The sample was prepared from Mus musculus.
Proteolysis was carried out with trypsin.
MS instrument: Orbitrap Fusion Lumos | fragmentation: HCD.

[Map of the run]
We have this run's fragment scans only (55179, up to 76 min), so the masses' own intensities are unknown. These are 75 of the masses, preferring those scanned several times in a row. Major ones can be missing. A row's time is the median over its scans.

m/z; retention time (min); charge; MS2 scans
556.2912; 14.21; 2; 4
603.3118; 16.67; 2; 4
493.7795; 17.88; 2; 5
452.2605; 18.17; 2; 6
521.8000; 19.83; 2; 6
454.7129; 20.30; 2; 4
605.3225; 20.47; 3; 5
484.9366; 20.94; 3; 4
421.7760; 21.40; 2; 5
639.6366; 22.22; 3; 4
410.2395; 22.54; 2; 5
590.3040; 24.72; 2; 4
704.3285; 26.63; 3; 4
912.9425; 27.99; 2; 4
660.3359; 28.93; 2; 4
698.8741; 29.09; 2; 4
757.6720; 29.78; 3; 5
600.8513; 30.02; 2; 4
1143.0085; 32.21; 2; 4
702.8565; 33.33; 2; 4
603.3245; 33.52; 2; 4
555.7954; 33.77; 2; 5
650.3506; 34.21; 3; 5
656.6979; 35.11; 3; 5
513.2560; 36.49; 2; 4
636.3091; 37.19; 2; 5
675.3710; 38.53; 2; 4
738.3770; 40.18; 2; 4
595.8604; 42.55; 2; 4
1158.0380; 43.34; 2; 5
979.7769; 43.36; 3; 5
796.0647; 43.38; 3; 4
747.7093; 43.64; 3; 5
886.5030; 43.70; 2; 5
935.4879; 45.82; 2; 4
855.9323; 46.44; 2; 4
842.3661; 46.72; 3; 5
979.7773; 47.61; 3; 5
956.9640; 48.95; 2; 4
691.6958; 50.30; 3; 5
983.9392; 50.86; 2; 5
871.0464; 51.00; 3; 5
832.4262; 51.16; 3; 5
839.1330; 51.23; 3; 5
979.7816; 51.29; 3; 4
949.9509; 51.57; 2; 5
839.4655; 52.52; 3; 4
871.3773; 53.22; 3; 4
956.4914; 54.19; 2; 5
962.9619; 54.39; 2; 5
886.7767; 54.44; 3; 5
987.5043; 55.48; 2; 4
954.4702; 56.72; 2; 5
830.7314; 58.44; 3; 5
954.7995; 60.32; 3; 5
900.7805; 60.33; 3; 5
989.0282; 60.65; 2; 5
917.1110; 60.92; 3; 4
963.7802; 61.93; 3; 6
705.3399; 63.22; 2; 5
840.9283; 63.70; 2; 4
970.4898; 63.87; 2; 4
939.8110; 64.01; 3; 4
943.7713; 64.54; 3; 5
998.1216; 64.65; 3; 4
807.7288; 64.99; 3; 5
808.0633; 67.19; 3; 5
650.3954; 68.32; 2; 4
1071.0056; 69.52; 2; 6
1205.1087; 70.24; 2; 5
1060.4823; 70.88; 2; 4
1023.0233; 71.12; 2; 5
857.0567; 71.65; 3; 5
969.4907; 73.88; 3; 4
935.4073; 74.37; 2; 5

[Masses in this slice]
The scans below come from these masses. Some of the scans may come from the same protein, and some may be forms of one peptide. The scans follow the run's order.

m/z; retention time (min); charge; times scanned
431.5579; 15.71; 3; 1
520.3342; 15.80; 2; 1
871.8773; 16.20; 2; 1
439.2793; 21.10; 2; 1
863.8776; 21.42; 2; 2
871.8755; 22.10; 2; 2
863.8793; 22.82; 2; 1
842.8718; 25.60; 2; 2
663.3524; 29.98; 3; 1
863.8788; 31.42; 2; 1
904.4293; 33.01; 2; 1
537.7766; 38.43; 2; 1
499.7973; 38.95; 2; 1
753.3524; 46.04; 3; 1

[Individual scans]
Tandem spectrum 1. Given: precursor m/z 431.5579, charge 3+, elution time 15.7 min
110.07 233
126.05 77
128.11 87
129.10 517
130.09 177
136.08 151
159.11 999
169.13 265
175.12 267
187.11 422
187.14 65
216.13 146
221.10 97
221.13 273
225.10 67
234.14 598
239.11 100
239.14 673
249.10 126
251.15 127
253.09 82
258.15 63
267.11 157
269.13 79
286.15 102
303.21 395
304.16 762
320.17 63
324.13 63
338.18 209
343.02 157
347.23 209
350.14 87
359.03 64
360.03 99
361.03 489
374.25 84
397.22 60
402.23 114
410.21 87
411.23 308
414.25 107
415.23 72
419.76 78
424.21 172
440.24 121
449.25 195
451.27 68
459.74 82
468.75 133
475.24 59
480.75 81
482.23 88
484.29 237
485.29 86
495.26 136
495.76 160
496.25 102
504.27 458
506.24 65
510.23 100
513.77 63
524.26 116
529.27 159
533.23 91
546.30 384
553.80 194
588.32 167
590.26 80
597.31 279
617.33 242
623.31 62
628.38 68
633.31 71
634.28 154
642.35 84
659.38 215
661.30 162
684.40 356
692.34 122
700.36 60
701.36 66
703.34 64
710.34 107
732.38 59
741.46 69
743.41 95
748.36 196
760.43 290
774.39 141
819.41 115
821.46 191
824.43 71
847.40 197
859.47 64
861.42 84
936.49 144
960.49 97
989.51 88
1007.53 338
Candidate sequences: none found
Several fragments fit a peptide of similar m/z: VSVADHSLHLSK/3 at m/z 431.57, with b2 187.11, y2 234.14, y3 347.23, y4 484.29, y6 684.40, y7 821.46, y8 936.49, y9 1007.53

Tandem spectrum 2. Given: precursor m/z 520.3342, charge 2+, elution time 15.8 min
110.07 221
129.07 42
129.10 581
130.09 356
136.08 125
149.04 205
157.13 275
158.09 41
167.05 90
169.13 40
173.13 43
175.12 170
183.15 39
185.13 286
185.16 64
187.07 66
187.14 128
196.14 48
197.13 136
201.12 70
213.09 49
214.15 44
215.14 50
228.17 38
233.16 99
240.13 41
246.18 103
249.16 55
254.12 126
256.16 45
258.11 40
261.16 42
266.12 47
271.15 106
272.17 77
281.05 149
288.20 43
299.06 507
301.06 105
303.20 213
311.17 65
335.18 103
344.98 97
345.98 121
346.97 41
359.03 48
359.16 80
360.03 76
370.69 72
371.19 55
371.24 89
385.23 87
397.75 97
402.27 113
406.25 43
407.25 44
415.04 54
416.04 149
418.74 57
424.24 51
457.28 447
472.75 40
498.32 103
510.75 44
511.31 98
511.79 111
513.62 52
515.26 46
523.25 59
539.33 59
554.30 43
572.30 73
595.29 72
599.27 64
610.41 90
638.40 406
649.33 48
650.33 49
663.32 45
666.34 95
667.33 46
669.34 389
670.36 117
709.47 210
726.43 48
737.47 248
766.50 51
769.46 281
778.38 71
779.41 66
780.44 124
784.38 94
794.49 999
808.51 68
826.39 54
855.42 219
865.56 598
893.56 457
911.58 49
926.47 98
Candidate sequences:
  TLRPAVVGVK (0.99)
From: Voltage-dependent calcium channel subunit alpha-2/delta-2 (Cacna2d2, Q6PHS9)
Explained peaks:
y1-18 129.10
y1-17 130.09
a2 187.14
b2-18 197.13
b2 215.14
y2-18 228.17
y2 246.18
internal-VVG 256.16
y3 303.20
b3 371.24
b8^2+ 397.75
y4 402.27
b5 539.33
a6 610.41
b6 638.40
a7 709.47
b7 737.47
a8 766.50
b8 794.49
y8-17 808.51
a9 865.56
b9 893.56

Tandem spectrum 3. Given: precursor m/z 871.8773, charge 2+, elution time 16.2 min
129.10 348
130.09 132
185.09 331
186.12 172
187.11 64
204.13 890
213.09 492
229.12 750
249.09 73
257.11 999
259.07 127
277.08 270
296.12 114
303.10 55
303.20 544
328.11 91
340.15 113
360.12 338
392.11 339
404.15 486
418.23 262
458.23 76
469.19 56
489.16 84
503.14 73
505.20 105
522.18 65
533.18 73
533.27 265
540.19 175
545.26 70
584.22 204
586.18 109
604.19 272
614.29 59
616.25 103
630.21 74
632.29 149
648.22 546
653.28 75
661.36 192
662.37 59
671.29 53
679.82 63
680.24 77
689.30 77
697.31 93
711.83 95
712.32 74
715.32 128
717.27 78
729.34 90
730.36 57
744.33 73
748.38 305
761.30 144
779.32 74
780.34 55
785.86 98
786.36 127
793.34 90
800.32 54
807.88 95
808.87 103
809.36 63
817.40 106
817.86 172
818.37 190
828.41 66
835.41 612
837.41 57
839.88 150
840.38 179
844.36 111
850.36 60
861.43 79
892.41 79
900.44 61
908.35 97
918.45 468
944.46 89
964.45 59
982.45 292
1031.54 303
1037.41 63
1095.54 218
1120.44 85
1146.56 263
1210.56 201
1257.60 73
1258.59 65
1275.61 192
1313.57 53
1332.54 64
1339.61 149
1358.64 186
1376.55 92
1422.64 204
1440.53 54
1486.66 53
Candidate sequences:
  (ac)-TEMEDLM(ox)SSKDDVGK (0.90)
Explained peaks:
y1-18 129.10
y1-17 130.09
y2-18 186.12
y2-17 187.11
y2 204.13
y3 303.20
b3 404.15
y4 418.23
internal-KDDV 458.23
a4 505.20
b4 533.18
b5-18 630.21
b5 648.22
y6 661.36
y7-18 730.36
y7 748.38
b6 761.30
y8-18 817.40
y8 835.41
prec-64^2+ 839.88
prec-64^2+ isotope 840.38
b7 908.35
y9-64 918.45
y9-18 964.45
y9 982.45
y10-64 1031.54
y10 1095.54
y11-64 1146.56
y11 1210.56
y12-64 1275.61
y12 1339.61
b12-64 1376.55
b12 1440.53

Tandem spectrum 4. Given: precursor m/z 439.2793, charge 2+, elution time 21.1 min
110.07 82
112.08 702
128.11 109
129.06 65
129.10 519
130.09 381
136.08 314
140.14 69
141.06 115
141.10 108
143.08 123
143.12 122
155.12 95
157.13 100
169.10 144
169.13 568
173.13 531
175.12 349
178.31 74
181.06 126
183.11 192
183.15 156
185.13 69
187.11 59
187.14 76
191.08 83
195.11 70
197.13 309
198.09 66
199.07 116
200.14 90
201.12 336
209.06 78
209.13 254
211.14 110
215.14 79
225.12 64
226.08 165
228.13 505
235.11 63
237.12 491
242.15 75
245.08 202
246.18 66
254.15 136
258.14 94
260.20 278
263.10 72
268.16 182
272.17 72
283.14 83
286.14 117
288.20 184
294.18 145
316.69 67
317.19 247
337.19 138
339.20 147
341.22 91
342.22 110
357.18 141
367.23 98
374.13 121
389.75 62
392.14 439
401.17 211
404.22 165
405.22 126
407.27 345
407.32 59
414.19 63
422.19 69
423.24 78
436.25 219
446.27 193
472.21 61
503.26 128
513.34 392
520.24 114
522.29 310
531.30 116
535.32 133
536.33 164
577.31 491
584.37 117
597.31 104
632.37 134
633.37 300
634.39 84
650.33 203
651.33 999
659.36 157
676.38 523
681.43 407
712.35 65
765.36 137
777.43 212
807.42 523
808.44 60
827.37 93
Candidate sequences:
  (+26)-VAPAPAVVK (0.30)
From: Large ribosomal subunit protein eL8 (Rpl7a, P12970), if the peptide is right
Explained peaks:
y1-18 129.10
y1-17 130.09
a2 169.13
b2 197.13
y2 246.18
b3 294.18
y7^2+ 341.22
y5 513.34
y6 584.37
b7 632.37
y7 681.43

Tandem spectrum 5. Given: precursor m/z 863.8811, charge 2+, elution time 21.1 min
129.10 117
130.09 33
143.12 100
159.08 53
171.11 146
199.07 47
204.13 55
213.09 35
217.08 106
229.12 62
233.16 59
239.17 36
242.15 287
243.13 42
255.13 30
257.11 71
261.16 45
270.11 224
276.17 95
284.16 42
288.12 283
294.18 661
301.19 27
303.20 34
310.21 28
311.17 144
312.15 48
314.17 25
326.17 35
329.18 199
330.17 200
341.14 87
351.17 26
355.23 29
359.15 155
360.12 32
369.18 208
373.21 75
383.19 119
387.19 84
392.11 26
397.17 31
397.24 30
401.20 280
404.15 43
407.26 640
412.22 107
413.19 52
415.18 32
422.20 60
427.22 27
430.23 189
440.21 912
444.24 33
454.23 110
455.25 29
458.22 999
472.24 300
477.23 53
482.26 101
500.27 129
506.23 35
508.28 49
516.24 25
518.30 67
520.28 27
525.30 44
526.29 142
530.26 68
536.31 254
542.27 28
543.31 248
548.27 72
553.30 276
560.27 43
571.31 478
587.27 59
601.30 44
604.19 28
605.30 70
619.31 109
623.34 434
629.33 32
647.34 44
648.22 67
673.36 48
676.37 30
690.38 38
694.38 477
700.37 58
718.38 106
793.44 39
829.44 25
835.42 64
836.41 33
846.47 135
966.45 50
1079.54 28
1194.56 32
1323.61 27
Candidate sequences:
  (+26)-TEM(ox)EDLMSSKDDVGK (0.40)
Explained peaks:
y1-18 129.10
y1-17 130.09
y2 204.13
a2 229.12
b2 257.11
y3 303.20
y4-17 401.20
b3 404.15
b5 648.22
y8 835.42
y9 966.45
y10 1079.54
y11 1194.56
y12 1323.61

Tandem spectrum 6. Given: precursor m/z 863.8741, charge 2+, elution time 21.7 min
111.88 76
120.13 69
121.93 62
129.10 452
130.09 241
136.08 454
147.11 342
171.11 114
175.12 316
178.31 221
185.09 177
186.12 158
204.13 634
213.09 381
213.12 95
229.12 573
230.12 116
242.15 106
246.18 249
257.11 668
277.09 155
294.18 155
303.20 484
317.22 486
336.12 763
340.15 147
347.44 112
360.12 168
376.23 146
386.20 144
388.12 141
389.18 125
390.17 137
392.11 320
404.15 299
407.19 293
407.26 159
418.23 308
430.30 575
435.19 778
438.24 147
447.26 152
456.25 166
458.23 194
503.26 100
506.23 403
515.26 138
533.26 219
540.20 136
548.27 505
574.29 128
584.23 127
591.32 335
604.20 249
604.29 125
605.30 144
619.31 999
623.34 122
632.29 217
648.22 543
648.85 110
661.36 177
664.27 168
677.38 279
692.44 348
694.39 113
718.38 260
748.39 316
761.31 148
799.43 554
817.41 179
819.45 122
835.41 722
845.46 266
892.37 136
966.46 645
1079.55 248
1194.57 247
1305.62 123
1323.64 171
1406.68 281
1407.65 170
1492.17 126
Against scan 3, the neutral mass is about 16.01 Da lighter. Recurring here: that scan's b5, b6, y2, y3, y4, y6, y7 and y8. Shifted by that mass: that scan's y9 to 966.46, y10 to 1079.55, y11 to 1194.57.
Candidate sequences:
  (+26)-TEM(ox)EDLMSSKDDVGK (0.90)
Explained peaks:
y1-18 129.10
y1-17 130.09
y1 147.11
y2-18 186.12
y2 204.13
a2 229.12
b2 257.11
y3 303.20
b3-64 340.15
internal-M(ox)ED 392.11
b3 404.15
y4 418.23
internal-KDDV 458.23
y5 533.26
b5 648.22
y6 661.36
y7 748.39
b6 761.31
y8-18 817.41
y8 835.41
y9 966.46
y10 1079.55
y11 1194.57
y12-18 1305.62

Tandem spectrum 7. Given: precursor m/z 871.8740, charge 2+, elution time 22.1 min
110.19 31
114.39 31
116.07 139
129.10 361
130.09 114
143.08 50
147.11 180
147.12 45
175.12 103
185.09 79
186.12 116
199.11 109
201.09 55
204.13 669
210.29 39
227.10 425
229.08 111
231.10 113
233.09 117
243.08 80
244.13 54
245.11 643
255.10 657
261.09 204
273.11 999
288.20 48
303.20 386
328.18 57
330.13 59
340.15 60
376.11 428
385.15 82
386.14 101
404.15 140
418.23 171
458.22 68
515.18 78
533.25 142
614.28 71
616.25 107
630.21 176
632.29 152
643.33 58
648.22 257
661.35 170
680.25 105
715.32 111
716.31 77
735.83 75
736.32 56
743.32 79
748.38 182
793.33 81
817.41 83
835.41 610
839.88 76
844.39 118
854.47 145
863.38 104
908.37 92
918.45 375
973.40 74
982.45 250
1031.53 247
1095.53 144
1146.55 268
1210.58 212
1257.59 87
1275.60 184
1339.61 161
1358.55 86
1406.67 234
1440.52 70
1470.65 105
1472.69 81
The same precursor as scan 3, but 6 min later. Recurring here: that scan's y3, y4, y6, y7, y8, y9, y10 and y12.
Candidate sequences:
  (ac)-TEMEDLM(ox)SSKDDVGK (0.85)
Explained peaks:
a1 116.07
y1-18 129.10
y1-17 130.09
y1 147.11
y2-18 186.12
y2 204.13
internal-EM-28 233.09
internal-EM-18 243.08
a2 245.11
b2-18 255.10
internal-EM 261.09
b2 273.11
y3 303.20
internal-DDV 330.13
internal-MED 376.11
b3-18 386.14
b3 404.15
y4 418.23
internal-KDDV 458.22
b4-18 515.18
y5 533.25
b5-18 630.21
b5 648.22
y6 661.35
y13^2+ 735.83
y7 748.38
y8-18 817.41
y8 835.41
y9-64 918.45
y9 982.45
y10-64 1031.53
y10 1095.53
y11-64 1146.55
y12-64 1275.60
y12 1339.61
y13 1470.65

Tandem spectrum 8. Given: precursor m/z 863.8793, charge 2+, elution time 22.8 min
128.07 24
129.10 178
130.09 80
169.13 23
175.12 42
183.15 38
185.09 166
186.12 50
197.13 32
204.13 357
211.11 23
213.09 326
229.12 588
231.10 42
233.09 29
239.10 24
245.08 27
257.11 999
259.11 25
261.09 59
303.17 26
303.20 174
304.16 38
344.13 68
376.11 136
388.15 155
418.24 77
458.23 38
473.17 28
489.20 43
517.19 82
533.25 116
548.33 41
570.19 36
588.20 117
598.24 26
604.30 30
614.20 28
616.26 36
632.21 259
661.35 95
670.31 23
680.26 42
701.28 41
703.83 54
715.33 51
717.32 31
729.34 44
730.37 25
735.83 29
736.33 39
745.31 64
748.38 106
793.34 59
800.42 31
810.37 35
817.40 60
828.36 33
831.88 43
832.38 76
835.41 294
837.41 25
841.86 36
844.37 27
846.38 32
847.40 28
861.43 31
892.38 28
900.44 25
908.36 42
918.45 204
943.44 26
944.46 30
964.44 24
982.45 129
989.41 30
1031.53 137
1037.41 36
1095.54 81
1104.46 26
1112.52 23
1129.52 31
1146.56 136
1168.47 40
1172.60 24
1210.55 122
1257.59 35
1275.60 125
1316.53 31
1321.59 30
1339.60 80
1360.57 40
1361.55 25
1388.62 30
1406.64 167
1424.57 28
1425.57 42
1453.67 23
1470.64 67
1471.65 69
Same precursor as scan 6. A modification may sit on another residue here, which would move the fragments between the two sites. The peaks in common include that scan's b2, y2, y3, y4, y5, y6, y7 and y8.
Candidate sequences:
  (+26)-TEMEDLM(ox)SSKDDVGK (0.90)
Explained peaks:
b1 128.07
y1-18 129.10
y1-17 130.09
y2-18 186.12
y2 204.13
a2 229.12
internal-EM-28 233.09
b2-18 239.10
internal-ED 245.08
b2 257.11
internal-EM 261.09
internal-SSK 303.17
y3 303.20
internal-MED 376.11
b3 388.15
y4 418.24
internal-KDDV 458.23
a4 489.20
b4 517.19
y5 533.25
b5-18 614.20
b5 632.21
y6 661.35
y12^2+ 670.31
y13-64^2+ 703.83
a6 717.32
y7-18 730.37
y13^2+ 735.83
y13^2+ isotope 736.33
b6 745.31
y7 748.38
y8-18 817.40
prec-64^2+ 831.88
y8 835.41
y9-64 918.45
y9-18 964.44
y9 982.45
y10-64 1031.53
y10 1095.54
y11-64 1146.56
y11 1210.55
y12-18 1321.59
y12 1339.60
y13-64 1406.64
b12 1424.57
b12 isotope 1425.57
y13 1470.64
y13 isotope 1471.65

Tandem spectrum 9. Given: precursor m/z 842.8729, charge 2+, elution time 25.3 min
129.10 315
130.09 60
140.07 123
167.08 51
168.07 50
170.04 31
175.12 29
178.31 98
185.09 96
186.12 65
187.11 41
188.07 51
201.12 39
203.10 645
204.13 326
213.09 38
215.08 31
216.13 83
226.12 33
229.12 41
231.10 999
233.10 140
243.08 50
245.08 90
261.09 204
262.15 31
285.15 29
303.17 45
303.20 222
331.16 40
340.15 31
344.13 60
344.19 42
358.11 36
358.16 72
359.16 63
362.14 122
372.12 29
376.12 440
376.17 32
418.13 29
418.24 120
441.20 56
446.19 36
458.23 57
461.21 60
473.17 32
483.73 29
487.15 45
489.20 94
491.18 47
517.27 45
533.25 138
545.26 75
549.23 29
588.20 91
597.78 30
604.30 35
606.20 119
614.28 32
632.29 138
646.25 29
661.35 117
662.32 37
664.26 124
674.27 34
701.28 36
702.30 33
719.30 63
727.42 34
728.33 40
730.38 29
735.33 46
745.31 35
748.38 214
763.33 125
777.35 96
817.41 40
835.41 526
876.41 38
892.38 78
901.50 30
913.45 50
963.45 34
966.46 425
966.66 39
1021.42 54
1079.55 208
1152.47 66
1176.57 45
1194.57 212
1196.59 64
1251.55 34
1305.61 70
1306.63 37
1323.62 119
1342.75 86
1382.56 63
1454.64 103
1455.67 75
Compared with scan 6, this peptide measures about 42.00 Da lighter. Shared peaks include that scan's y4, y5, y6, y7, y8, y9, y10 and y11. Moved by the same mass: that scan's b5 to 606.20, b6 to 719.30.
Candidate sequences:
  TEMEDLMSSKDDVGK (0.99)
Explained peaks:
y1-18 129.10
y1-17 130.09
y2-18 186.12
y2-17 187.11
internal-DL-28 201.12
a2 203.10
y2 204.13
b2-18 213.09
internal-SK 216.13
internal-DL 229.12
b2 231.10
internal-EM-28 233.10
internal-EM-18 243.08
internal-ED 245.08
internal-EM 261.09
internal-SSK-18 285.15
internal-SSK 303.17
y3 303.20
internal-SKD 331.16
internal-EDL-18 340.15
b3-18 344.13
internal-EDL 358.16
b3 362.14
internal-MED 376.12
y4 418.24
internal-SKDD 446.19
internal-KDDV 458.23
b4-18 473.17
y9^2+ 483.73
internal-MEDL 489.20
b4 491.18
y5 533.25
b5-18 588.20
y11^2+ 597.78
b5 606.20
y6 661.35
y12^2+ 662.32
b6-18 701.28
b6 719.30
y7-18 730.38
y7 748.38
y8-18 817.41
y8 835.41
y9 966.46
y10 1079.55
b10 1152.47
y11-18 1176.57
y11 1194.57
y12-18 1305.61
y12 1323.62
b12 1382.56
y13 1454.64

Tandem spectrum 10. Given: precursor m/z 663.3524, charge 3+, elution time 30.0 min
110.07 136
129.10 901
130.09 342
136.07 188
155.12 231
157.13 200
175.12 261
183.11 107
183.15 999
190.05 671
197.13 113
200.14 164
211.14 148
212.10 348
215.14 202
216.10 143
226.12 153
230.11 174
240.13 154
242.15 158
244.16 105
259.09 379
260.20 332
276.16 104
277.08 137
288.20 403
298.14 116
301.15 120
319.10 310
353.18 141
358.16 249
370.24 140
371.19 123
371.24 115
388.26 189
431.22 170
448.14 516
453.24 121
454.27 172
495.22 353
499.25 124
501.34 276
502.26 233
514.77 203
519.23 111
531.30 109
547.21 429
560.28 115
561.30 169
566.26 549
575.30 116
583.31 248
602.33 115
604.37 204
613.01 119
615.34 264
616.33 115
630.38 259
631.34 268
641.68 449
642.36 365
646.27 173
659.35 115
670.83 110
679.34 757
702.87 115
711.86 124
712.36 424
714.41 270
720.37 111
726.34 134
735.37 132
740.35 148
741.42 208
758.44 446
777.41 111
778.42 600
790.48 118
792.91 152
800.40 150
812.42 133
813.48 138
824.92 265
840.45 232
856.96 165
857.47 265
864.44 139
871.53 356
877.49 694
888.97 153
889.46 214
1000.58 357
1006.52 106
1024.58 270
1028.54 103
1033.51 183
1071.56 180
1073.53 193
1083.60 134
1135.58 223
Candidate sequences: none found

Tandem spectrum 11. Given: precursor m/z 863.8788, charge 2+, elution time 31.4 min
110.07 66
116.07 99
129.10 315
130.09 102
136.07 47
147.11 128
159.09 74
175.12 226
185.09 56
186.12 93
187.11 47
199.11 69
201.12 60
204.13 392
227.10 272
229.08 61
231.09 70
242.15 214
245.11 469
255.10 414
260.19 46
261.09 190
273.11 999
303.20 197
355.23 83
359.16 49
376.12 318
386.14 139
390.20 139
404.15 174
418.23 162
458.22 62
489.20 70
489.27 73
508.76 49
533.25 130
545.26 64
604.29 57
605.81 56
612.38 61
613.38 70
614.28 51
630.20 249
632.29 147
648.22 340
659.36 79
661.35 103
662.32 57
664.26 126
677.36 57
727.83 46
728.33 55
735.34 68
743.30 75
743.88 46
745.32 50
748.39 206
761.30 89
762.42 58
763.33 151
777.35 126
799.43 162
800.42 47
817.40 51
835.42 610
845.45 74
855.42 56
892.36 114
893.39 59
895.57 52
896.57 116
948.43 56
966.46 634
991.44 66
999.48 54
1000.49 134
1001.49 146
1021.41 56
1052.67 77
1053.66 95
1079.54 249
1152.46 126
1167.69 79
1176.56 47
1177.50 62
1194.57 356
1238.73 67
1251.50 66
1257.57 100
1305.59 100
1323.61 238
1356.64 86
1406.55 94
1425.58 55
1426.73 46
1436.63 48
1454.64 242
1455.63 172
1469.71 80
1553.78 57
Against scan 7, the neutral mass is about 15.99 Da lighter. The peaks in common include that scan's y1, y2, y3, y4, y5, y6, y7 and y8. Shifted by that mass, divided by the ion's charge: scan 7's y9 to 966.46, y10 to 1079.54, y12 to 1323.61, y13 to 1454.64, y13^2+ to 727.83.
Candidate sequences:
  (ac)-TEMEDLMSSKDDVGK (0.75)
Explained peaks:
a1 116.07
y1-18 129.10
y1-17 130.09
y1 147.11
y2-18 186.12
y2-17 187.11
y2 204.13
a2 245.11
b2-18 255.10
internal-EM 261.09
b2 273.11
y3 303.20
internal-MED 376.12
b3-18 386.14
b3 404.15
y4 418.23
internal-KDDV 458.22
y5 533.25
b5-18 630.20
b5 648.22
y6 661.35
y13^2+ 727.83
y13^2+ isotope 728.33
b6-18 743.30
y7 748.39
b6 761.30
y8-18 817.40
y8 835.42
y9-18 948.43
y9 966.46
y10 1079.54
y11-18 1176.56
y11 1194.57
y12-18 1305.59
y12 1323.61
b12-18 1406.55
y13-18 1436.63
y13 1454.64

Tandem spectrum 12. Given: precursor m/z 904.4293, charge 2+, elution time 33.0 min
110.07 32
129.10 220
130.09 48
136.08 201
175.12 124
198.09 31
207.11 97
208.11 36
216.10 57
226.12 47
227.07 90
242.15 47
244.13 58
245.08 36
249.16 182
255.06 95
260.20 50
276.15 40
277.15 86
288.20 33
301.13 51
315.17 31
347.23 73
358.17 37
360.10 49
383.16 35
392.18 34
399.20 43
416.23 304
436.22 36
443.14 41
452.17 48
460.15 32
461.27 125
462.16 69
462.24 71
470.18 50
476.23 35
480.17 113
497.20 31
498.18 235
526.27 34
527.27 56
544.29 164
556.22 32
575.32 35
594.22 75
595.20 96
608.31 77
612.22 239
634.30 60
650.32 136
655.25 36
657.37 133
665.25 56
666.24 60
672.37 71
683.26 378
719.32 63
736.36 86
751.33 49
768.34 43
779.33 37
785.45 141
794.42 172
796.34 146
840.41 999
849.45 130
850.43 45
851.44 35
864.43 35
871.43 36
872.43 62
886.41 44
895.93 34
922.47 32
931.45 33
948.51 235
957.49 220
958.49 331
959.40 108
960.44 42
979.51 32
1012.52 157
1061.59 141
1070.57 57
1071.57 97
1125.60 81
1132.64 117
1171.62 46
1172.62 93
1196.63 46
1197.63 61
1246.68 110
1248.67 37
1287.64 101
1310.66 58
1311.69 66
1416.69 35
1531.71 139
Candidate sequences: unassigned

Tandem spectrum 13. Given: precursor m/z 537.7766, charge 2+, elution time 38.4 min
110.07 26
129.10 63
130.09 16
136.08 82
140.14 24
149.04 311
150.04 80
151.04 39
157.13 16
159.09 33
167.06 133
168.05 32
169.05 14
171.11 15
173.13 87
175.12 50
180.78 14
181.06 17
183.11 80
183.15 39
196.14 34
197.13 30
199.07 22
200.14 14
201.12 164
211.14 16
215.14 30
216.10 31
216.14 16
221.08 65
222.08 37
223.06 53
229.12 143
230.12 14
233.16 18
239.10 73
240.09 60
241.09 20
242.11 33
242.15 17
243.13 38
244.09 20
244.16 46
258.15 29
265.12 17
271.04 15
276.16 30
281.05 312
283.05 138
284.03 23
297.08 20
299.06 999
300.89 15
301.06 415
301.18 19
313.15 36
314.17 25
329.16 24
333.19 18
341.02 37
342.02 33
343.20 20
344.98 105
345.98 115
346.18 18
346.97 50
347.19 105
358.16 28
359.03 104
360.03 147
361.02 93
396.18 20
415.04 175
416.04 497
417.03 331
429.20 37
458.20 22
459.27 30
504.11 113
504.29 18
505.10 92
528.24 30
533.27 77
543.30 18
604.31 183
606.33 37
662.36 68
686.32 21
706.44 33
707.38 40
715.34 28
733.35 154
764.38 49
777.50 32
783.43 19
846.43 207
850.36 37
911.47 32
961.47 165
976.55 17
Candidate sequences:
  LDLEAWAEK (0.99)
From: Voltage-dependent calcium channel subunit alpha-2/delta-2 (Cacna2d2, Q6PHS9)
Explained peaks:
y1-18 129.10
y1-17 130.09
Imm-W 159.09
a2 201.12
b2 229.12
y2-18 258.15
y2 276.16
y3 347.19
y4 533.27
y5 604.31
y6-18 715.34
y6 733.35
y7 846.43
y8 961.47

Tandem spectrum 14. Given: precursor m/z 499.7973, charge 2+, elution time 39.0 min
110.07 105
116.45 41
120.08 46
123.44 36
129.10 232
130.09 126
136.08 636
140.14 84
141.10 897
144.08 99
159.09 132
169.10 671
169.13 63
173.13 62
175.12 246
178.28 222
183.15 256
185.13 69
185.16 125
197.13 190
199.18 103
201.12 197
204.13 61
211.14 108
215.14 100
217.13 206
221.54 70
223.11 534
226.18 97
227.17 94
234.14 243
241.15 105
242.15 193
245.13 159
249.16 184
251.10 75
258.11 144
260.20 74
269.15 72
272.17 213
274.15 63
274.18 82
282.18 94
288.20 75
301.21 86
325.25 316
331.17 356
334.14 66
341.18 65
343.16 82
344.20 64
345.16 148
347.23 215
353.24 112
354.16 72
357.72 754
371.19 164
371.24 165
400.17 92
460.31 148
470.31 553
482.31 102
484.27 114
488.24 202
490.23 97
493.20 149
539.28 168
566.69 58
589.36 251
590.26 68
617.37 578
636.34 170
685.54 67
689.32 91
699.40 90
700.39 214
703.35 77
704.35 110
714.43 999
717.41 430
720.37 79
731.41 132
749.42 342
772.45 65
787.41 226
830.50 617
Candidate sequences:
  (+26)-AALQELLSK (0.85)
From: Small ribosomal subunit protein eS25 (Rps25, P62852)
Explained peaks:
y1-18 129.10
y1-17 130.09
a2 141.10
b2 169.10
y2 234.14
b3 282.18
y3 347.23
internal-LQE 371.19
y4 460.31
internal-LQEL 484.27
b5 539.28
y5 589.36
y6-18 699.40
y6-17 700.39
y6 717.41
y7 830.50

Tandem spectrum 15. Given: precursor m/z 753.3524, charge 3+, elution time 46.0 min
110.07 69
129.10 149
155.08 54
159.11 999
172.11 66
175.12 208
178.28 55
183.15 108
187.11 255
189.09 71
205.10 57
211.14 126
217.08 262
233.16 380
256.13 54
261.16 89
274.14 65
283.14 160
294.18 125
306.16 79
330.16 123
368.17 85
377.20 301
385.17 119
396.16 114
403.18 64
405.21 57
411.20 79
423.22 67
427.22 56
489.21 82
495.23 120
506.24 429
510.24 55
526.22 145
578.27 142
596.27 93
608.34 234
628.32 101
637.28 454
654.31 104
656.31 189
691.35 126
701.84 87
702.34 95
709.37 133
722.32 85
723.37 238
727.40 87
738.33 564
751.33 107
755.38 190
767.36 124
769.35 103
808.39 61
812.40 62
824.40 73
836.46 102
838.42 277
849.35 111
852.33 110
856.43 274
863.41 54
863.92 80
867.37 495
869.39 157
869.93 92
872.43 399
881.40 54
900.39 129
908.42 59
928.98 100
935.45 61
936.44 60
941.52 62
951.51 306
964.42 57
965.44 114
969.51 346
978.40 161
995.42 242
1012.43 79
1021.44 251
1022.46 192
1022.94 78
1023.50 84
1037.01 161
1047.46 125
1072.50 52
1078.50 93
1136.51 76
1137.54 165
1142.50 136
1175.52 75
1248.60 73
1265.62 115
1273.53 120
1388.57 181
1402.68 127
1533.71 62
Candidate sequences: no reliable match

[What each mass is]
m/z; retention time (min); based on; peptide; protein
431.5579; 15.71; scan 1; no label; -
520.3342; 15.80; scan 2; TLRPAVVGVK; Cacna2d2
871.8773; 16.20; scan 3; (ac)-TEMEDLM(ox)SSKDDVGK; -
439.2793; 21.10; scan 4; (+26)-VAPAPAVVK (only a guess); Rpl7a, if the peptide is right
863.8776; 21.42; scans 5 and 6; (+26)-TEM(ox)EDLMSSKDDVGK; -
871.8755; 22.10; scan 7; (ac)-TEMEDLM(ox)SSKDDVGK; -
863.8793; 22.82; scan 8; (+26)-TEMEDLM(ox)SSKDDVGK; -
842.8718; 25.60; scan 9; TEMEDLMSSKDDVGK; -
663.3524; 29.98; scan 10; no label; -
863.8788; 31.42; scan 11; (ac)-TEMEDLMSSKDDVGK (uncertain); -
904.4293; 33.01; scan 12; no label; -
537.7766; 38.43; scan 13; LDLEAWAEK; Cacna2d2
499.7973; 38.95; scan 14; (+26)-AALQELLSK; Rps25
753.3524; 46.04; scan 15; no label; -

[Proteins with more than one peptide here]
- Scans 2 and 13: 2 peptides of Voltage-dependent calcium channel subunit alpha-2/delta-2 (Cacna2d2, Q6PHS9). These scans cover residues 839-857 of its 1154 residues.